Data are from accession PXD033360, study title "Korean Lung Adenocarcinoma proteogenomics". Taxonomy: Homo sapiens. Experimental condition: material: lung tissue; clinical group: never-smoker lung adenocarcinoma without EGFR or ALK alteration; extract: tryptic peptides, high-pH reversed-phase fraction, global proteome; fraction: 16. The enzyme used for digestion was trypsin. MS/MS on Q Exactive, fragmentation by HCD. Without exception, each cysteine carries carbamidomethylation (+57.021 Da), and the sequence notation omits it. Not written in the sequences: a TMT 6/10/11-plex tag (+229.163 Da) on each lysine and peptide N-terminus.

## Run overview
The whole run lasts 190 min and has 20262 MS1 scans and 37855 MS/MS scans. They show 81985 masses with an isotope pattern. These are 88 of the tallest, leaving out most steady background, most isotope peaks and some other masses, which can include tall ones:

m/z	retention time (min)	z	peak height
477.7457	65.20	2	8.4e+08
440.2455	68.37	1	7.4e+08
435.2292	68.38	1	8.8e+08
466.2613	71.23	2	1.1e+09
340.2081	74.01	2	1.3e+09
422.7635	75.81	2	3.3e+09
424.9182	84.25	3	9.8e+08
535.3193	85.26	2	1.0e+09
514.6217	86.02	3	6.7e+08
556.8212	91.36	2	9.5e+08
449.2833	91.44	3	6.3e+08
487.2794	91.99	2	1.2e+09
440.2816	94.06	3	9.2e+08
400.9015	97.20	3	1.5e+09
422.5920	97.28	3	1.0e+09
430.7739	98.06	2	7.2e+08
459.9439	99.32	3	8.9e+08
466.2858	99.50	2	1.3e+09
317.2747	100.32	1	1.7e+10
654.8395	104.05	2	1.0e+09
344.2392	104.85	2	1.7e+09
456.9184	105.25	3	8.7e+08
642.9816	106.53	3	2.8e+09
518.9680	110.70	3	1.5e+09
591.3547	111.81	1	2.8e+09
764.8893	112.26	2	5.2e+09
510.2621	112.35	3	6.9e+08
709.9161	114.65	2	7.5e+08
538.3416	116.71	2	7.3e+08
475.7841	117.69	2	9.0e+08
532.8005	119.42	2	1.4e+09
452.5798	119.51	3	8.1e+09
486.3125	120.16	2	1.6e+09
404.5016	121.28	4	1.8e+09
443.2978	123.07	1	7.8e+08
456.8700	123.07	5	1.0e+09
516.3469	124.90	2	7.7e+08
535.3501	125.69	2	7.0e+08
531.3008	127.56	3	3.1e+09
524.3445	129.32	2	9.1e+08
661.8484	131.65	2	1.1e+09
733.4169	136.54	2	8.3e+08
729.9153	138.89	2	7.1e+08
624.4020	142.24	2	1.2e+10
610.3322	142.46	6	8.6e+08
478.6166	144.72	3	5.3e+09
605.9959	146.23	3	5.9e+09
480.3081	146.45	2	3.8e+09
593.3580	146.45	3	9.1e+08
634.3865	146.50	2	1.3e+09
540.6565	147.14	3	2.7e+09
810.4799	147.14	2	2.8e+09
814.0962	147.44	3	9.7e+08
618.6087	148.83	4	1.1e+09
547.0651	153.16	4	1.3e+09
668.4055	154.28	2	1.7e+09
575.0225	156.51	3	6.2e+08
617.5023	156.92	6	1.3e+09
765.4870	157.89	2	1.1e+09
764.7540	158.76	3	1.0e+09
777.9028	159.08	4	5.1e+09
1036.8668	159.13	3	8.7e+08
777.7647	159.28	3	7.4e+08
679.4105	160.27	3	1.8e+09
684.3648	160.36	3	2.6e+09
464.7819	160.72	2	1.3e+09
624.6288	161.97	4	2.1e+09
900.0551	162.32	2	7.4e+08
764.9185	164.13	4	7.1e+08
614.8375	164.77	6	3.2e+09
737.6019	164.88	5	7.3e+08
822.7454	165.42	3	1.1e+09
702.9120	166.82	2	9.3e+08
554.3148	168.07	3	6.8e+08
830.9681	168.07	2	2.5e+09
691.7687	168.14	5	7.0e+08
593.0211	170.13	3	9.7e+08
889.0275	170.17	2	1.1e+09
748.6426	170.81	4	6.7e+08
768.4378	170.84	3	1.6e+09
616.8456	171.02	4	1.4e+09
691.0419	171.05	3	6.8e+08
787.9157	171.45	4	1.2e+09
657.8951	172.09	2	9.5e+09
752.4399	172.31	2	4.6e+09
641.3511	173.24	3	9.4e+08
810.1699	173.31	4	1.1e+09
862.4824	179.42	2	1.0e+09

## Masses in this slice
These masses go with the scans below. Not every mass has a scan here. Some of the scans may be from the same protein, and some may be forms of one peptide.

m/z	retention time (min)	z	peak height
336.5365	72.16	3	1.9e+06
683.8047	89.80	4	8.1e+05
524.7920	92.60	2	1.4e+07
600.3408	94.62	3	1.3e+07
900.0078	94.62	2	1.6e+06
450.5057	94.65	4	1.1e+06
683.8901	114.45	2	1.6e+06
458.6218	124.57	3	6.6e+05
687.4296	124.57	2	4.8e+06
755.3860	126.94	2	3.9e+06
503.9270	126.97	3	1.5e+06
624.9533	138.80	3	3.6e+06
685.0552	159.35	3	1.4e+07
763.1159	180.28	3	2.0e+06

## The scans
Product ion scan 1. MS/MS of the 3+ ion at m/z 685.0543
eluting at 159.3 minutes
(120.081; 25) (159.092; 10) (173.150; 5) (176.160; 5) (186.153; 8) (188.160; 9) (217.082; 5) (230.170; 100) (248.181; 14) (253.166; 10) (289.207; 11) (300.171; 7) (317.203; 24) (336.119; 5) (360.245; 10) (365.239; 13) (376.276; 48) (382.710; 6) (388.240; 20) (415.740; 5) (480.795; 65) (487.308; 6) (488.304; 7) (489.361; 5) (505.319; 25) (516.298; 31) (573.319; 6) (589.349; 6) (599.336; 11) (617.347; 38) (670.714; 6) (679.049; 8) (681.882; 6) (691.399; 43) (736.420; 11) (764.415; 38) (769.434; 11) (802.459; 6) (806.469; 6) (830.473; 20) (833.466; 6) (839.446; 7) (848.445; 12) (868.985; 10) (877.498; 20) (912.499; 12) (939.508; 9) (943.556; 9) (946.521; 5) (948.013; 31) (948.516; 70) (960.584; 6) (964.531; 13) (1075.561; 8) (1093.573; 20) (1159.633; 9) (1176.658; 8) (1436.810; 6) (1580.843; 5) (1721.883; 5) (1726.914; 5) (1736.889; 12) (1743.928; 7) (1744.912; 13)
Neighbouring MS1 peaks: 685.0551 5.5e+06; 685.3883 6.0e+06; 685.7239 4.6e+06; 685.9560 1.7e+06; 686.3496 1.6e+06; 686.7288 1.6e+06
Likeliest peptide: SAQTFLSEIRWEK
P(correct): 99%
Assignments:
immonium F 120.081
immonium W 159.092
internal SE 217.082
intact tag 230.170
y2^2+ 253.166
a1 289.207
b1 317.203
a2 360.245
y1 376.276
b2 388.240
y4-17^2+ 415.740
y5^2+ 480.795
y2-18 487.308
a3 488.304
y2 505.319
b3 516.298
a4 589.349
b4-18 599.336
b4 617.347
precursor-18^3+ 679.049
b10^2+ 681.882
y3 691.399
a5 736.420
b5 764.415
y10^2+ 769.434
y4-17 830.473
y11^2+ 833.466
b12^2+ 839.446
y12^2+ 868.985
b6 877.498
y5-17 943.556
b7-18 946.521
y5 960.584
b7 964.531
b8-18 1075.561
b8 1093.573
y7-17 1159.633
y7 1176.658
y9 1436.810

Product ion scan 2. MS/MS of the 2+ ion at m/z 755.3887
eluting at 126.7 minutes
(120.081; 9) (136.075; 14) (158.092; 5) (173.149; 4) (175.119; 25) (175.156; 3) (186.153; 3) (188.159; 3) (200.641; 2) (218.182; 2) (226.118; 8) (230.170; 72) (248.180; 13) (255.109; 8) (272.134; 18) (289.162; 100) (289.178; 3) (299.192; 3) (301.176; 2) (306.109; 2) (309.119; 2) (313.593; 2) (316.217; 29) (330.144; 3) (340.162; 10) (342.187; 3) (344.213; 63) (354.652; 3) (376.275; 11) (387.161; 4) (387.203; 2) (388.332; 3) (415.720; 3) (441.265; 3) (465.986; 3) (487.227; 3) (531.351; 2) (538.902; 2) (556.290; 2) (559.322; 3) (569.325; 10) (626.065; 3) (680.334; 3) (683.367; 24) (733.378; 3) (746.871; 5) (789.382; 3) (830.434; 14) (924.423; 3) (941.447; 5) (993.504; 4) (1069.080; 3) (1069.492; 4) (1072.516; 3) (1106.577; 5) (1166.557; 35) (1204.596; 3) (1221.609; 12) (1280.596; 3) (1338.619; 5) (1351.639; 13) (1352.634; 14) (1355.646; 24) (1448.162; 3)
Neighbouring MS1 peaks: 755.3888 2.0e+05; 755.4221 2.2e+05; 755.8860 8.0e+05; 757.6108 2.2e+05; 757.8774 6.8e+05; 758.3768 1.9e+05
Likeliest peptide: NPQNFYLDNR
P(correct): 99%
Assignments:
immonium F 120.081
immonium Y 136.075
y1-17 158.092
y1 175.119
internal PQ 226.118
intact tag 230.170
y2-17 272.134
y2 289.162
a1 316.217
internal PQN 340.162
b1 344.213
y3-17 387.161
b2 441.265
internal PQNF 487.227
b3 569.325
y5 680.334
b4 683.367
precursor-17^2+ 746.871
b5 830.434
y7-17 924.423
y7 941.447
b6 993.504
b7 1106.577
y9 1166.557
b8 1221.609

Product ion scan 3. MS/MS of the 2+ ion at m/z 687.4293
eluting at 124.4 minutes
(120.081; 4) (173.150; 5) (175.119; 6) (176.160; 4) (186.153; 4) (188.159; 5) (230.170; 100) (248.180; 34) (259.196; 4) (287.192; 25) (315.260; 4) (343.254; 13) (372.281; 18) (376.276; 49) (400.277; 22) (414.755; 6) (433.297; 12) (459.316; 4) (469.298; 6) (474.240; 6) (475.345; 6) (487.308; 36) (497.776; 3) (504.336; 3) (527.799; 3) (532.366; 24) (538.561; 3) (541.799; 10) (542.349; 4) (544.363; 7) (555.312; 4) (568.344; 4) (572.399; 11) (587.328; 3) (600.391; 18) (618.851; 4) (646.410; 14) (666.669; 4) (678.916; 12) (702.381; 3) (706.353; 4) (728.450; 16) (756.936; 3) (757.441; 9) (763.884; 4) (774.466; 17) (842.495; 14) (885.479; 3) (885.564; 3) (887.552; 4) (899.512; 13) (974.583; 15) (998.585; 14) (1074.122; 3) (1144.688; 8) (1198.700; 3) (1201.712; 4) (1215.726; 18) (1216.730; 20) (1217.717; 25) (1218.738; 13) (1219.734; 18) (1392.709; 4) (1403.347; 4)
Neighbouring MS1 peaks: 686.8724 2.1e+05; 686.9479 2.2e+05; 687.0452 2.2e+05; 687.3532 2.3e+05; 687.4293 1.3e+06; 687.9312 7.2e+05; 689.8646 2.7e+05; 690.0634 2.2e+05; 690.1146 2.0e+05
Likeliest peptide: GLSIQNGVK
P(correct): 99%
Assignments:
intact tag 230.170
a1 259.196
b1 287.192
a2 372.281
y1 376.276
b2 400.277
a3 459.316
b3-18 469.298
y2 475.345
b3 487.308
y3 532.366
a4 572.399
b4 600.391
y4 646.410
precursor-17^2+ 678.916
b5 728.450
y5-17 757.441
y5 774.466
b6 842.495
y6 887.552
b7 899.512
y7 974.583
b8 998.585

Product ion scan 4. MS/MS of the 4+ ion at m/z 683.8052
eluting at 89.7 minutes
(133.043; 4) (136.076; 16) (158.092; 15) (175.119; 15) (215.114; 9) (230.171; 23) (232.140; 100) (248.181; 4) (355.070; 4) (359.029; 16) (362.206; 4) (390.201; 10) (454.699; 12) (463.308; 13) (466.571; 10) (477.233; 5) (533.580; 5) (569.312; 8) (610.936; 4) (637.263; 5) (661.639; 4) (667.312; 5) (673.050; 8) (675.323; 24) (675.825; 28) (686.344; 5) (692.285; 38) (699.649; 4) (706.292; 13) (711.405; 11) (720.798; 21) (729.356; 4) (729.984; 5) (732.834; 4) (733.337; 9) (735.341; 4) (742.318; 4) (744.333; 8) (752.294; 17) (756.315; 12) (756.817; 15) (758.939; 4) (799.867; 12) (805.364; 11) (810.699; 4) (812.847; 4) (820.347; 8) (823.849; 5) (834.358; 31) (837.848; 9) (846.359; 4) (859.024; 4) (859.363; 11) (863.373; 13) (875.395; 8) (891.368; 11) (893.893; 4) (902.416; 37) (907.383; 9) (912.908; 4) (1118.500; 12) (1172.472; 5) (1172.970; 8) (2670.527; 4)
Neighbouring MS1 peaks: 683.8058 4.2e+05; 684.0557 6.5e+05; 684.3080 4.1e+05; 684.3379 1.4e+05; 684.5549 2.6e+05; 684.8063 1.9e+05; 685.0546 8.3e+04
Likeliest peptide: CSCDRVTCDGAYRPVCAQDGR
P(correct): 99%
Assignments:
immonium C(cam) 133.043
immonium Y 136.076
y1-17 158.092
y1 175.119
y2-17 215.114
intact tag 230.171
y2 232.140
a1 362.206
b1 390.201
b5^2+ 454.699
b2 477.233
b13^3+ 610.936
b3 637.263
y12^2+ 675.323
y12^2+ isotope 675.825
b9^2+ 692.285
y6 706.292
b10^2+ 720.798
y13^2+ 732.834
b4 752.294
b11^2+ 756.315
b11^2+ isotope 756.817
y7 805.364
y14^2+ 812.847
b19^3+ 834.358
b12^2+ 837.848
y15^2+ 863.373
b5-17 891.368
y8 902.416
b13-17^2+ 907.383
y16^2+ 912.908

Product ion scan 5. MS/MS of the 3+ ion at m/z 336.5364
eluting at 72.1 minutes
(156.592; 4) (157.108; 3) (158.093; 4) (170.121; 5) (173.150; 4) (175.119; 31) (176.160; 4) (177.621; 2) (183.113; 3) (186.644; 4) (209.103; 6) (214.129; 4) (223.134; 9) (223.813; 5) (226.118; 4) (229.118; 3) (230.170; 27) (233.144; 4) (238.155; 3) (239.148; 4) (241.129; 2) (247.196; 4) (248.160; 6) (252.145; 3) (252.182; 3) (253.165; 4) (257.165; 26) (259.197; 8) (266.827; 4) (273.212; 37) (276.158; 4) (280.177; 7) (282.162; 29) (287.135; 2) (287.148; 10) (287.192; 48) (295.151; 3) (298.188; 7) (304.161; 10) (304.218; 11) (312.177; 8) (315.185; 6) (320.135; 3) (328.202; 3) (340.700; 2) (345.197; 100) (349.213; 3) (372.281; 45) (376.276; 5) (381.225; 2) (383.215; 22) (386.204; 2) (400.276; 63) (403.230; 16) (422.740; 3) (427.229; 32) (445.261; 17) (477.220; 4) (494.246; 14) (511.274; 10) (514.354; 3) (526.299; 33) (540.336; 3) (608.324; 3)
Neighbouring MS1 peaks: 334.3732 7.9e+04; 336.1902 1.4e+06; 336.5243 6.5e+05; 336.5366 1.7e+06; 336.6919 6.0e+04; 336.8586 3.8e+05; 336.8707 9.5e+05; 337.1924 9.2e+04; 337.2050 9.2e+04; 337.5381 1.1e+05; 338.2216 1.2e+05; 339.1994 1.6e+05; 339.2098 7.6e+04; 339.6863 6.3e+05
Likeliest peptide: GIPQAHR
P(correct): 99%
Assignments:
y2^2+ 156.592
y1-18 157.108
y1-17 158.093
y1 175.119
intact tag 230.170
a1 259.197
b1 287.192
y2-17 295.151
y2 312.177
a2 372.281
y3 383.215
b2 400.276
y4-17 494.246
y4 511.274
y5 608.324

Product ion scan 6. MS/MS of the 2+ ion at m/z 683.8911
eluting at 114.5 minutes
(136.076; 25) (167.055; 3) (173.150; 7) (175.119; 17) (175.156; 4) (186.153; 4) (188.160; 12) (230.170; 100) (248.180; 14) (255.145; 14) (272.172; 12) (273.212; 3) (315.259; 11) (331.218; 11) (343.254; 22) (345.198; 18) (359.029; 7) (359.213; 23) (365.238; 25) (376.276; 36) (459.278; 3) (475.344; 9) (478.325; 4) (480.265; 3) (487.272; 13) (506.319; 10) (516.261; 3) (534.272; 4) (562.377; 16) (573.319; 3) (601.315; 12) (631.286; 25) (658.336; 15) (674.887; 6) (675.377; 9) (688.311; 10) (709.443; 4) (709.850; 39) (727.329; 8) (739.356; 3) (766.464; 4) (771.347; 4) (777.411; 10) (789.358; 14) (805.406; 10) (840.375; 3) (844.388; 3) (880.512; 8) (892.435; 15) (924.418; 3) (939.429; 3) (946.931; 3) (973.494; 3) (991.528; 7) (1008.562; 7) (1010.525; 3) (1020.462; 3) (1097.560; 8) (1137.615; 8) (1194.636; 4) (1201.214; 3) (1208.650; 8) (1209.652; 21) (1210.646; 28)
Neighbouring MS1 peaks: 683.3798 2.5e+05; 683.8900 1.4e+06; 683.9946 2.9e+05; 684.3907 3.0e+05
Likeliest peptide: EQNGFSVK
P(correct): 99%
Assignments:
intact tag 230.170
a1 331.218
b1 359.213
y1 376.276
a2 459.278
y2 475.344
b2 487.272
y3 562.377
a3 573.319
b3 601.315
b4 658.336
precursor-18^2+ 674.887
precursor-17^2+ 675.377
y4 709.443
y5 766.464
a5 777.411
b5 805.406
y6 880.512
b6 892.435
b7-18 973.494
y7 1008.562

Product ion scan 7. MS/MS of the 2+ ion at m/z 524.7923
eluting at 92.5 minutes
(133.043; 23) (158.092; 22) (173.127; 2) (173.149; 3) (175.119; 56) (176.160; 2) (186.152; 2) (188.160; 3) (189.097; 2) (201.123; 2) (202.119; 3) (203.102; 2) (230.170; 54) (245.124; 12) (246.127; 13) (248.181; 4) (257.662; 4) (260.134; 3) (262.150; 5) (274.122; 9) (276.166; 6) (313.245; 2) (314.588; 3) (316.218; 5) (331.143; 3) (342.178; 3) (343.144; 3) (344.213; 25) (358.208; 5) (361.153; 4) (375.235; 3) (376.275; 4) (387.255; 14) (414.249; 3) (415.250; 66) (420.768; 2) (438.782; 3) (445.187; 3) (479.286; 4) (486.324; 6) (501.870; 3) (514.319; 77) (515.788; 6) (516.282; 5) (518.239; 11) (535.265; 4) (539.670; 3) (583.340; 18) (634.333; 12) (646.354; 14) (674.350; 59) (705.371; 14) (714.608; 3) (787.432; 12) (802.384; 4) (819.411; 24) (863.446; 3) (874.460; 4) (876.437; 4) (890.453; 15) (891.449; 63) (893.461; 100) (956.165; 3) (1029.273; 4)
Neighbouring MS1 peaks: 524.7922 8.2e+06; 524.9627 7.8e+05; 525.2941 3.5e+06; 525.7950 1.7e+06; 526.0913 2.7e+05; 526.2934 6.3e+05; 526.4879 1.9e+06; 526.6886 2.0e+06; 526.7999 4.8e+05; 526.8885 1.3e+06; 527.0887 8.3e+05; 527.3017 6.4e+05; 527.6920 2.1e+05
Likeliest peptide: NAVCLSR
P(correct): 99%
Assignments:
immonium C(cam) 133.043
y1-17 158.092
internal LS-28 173.127
y1 175.119
internal LS 201.123
intact tag 230.170
y2-17 245.124
internal CL-28 246.127
y2 262.150
internal CL 274.122
a1 316.218
internal AVC 331.143
internal CLS-18 343.144
b1 344.213
y3-17 358.208
internal CLS 361.153
y3 375.235
a2 387.255
b2 415.250
a3 486.324
b3 514.319
precursor-18^2+ 515.788
precursor-17^2+ 516.282
y4-17 518.239
y4 535.265
y5 634.333
a4 646.354
b4 674.350
y6 705.371
b5 787.432
b6 874.460

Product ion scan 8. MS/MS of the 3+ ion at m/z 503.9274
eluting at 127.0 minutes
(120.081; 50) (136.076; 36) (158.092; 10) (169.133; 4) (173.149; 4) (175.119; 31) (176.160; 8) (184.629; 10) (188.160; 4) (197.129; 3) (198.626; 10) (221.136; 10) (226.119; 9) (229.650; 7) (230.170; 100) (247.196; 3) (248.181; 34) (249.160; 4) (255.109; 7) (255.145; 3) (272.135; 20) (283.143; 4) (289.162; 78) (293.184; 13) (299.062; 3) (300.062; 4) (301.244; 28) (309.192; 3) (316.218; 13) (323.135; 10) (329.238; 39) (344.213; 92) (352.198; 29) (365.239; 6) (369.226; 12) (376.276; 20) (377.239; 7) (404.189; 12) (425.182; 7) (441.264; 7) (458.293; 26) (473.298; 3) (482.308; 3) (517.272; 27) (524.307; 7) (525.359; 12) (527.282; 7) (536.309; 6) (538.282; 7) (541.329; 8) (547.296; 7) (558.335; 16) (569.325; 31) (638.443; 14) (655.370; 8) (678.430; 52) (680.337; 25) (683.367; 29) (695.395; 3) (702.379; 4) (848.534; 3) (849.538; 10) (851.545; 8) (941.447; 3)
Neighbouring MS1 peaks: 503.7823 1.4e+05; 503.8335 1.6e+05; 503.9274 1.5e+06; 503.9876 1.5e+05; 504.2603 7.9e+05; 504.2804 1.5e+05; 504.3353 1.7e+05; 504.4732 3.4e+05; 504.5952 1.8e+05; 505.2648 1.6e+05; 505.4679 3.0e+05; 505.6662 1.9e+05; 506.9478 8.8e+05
The same neutral mass as scan 2, in a different charge state and at about the same time. Recurring here: scan 2's b1, b2, b3, b4, y1, y2, y5 and y7.
Likeliest peptide: NPQNFYLDNR
P(correct): 99%
Assignments:
immonium F 120.081
immonium Y 136.076
y1-17 158.092
y1 175.119
internal PQ 226.119
intact tag 230.170
y2-17 272.135
y2 289.162
a1 316.218
b1 344.213
y3 404.189
internal NFY 425.182
b2 441.264
y4 517.272
a3 541.329
b3 569.325
a4 655.370
y5 680.337
b4 683.367
y7 941.447
Probable second peptide in the scan: VPVIPPR, 2+, precursor 503.83. Ions: y3 369.226, y4 482.308, b3 525.359, b4 638.443, y6 678.430

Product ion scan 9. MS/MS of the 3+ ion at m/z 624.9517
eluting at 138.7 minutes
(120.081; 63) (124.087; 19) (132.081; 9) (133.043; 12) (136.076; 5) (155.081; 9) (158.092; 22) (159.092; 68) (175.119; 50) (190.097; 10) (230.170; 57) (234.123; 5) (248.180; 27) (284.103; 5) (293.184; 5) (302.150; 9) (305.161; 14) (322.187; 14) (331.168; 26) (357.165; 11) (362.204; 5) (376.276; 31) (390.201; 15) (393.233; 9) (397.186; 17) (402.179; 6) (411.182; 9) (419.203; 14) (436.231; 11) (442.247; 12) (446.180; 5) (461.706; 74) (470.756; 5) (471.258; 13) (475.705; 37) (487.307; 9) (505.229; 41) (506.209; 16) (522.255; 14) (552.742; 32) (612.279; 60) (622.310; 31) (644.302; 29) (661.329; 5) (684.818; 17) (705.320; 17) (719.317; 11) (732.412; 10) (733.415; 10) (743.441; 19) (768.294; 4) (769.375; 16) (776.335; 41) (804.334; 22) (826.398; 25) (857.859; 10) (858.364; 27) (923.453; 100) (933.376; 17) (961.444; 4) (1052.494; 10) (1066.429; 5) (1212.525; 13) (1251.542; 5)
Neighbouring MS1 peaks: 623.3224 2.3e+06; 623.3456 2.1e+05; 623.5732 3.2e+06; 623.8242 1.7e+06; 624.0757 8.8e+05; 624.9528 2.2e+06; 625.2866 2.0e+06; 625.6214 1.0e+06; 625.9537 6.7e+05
Likeliest peptide: CDRCEPGFWNFR
P(correct): 99%
Assignments:
immonium F 120.081
immonium C(cam) 133.043
internal PG 155.081
y1-17 158.092
immonium W 159.092
y1 175.119
intact tag 230.170
internal PGF 302.150
y2-17 305.161
y2 322.187
b3^2+ 331.168
a1 362.204
b1 390.201
b4-18^2+ 402.179
b4^2+ 411.182
y3-17 419.203
y3 436.231
internal RCE 446.180
b5^2+ 475.705
b2 505.229
b7^2+ 552.742
y4 622.310
b3-17 644.302
b3 661.329
y10^2+ 684.818
b9^2+ 719.317
y5 769.375
b10^2+ 776.335
b4-17 804.334
y6 826.398
y7 923.453
b5-17 933.376
y8 1052.494
y9 1212.525
b8 1251.542

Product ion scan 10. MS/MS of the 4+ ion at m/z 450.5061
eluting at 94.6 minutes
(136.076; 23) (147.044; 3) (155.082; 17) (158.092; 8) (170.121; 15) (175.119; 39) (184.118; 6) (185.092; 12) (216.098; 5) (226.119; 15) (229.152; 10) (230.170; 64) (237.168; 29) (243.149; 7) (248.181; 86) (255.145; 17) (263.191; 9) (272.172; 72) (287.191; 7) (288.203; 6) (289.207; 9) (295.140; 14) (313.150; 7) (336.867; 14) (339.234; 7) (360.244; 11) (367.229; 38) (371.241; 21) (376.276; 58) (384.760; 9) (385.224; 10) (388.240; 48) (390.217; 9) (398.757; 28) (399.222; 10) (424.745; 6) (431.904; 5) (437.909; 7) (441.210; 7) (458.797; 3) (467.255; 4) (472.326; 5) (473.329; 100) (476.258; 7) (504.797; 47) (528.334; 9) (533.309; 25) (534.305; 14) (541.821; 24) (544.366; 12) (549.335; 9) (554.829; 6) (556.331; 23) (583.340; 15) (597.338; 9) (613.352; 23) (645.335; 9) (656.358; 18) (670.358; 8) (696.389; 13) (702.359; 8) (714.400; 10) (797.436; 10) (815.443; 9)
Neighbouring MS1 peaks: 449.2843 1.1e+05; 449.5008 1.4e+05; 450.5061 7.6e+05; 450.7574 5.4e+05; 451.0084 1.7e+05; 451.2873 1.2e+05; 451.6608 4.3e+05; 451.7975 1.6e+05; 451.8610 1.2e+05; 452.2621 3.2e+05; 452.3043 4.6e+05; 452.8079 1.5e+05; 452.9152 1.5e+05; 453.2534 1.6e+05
Likeliest peptide: GTPAGTTPGASQAPK
P(correct): 99%
Assignments:
internal GAS 216.098
internal PAG 226.119
intact tag 230.170
y2^2+ 237.168
b1 287.191
internal PGAS 313.150
a2 360.244
y1 376.276
b2 388.240
internal PGASQ 441.210
y2 473.329
a4 528.334
y9-18^2+ 534.305
y3 544.366
b4 556.331
b5 613.352
b6-18 696.389
b6 714.400
b7-18 797.436
b7 815.443

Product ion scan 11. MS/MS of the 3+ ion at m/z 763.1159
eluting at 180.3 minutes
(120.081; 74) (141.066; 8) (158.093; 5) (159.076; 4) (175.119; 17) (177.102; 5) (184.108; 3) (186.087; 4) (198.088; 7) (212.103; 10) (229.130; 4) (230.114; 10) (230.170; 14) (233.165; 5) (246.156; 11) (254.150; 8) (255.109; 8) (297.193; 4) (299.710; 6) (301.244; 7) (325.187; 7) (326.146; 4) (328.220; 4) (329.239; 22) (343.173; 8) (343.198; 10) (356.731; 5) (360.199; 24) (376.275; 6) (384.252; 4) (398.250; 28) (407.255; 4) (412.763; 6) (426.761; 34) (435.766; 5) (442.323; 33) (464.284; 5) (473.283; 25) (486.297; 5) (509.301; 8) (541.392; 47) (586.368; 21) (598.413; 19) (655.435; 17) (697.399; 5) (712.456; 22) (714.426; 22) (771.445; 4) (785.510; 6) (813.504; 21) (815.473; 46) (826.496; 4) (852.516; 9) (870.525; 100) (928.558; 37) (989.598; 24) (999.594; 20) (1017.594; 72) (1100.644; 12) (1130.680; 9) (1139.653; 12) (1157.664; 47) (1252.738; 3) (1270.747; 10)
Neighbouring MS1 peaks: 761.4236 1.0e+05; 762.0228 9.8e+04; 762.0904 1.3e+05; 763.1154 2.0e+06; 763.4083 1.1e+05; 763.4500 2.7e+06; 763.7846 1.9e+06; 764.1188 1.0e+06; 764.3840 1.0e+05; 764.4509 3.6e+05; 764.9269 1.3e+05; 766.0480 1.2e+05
Likeliest peptide: VLVGGGTGFIGTALTQLLNAR
P(correct): 99%
Assignments:
immonium F 120.081
internal GT-18 141.066
y1-17 158.093
internal GT 159.076
y1 175.119
internal NA 186.087
internal TQ-18 212.103
y2-17 229.130
internal TQ 230.114
intact tag 230.170
y2 246.156
a1 301.244
internal LTQ-18 325.187
b1 329.239
y3-17 343.173
internal LTQ 343.198
y3 360.199
b2 442.323
y4 473.283
b3 541.392
y5 586.368
b4 598.413
b5 655.435
y6-17 697.399
b6 712.456
y6 714.426
a7 785.510
b7 813.504
y7 815.473
b8-18 852.516
b8 870.525
y8 928.558
a9 989.598
y9 999.594
b9 1017.594
y10 1100.644
b10 1130.680
y11-18 1139.653
y11 1157.664
y12-18 1252.738
y12 1270.747

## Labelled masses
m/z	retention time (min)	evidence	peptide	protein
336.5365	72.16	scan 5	GIPQAHR	MISP
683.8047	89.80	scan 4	CSCDRVTCDGAYRPVCAQDGR	AGRN
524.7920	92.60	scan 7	NAVCLSR	AGRN
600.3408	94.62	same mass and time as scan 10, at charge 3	GTPAGTTPGASQAPK	MISP
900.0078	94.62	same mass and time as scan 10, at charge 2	GTPAGTTPGASQAPK	MISP
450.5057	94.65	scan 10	GTPAGTTPGASQAPK	MISP
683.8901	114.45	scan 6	EQNGFSVK	DAB2
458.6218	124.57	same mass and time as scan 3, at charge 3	GLSIQNGVK	DAB2
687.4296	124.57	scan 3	GLSIQNGVK	DAB2
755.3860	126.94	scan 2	NPQNFYLDNR	APBB1IP
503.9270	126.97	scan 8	NPQNFYLDNR	APBB1IP
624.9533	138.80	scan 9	CDRCEPGFWNFR	AGRN
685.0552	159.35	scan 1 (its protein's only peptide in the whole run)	SAQTFLSEIRWEK	SSBP2 (or a close relative) (rests on one peptide)
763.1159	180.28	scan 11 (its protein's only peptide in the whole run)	VLVGGGTGFIGTALTQLLNAR	SDR39U1 (rests on one peptide)

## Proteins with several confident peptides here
- Scans 3 and 6: 2 peptides of Disabled homolog 2 (DAB2, P98082). These scans cover residues 385-392 and 405-413 of its 770 residues.
- Scans 4, 7 and 9: 3 peptides of Agrin (AGRN, O00468). These scans cover residues 402-408, 414-434 and 823-834 of its 2068 residues.
- Scans 5 and 10: 2 peptides of Mitotic interactor and substrate of PLK1 (MISP, Q8IVT2). These scans cover residues 11-17 and 218-232 of its 679 residues.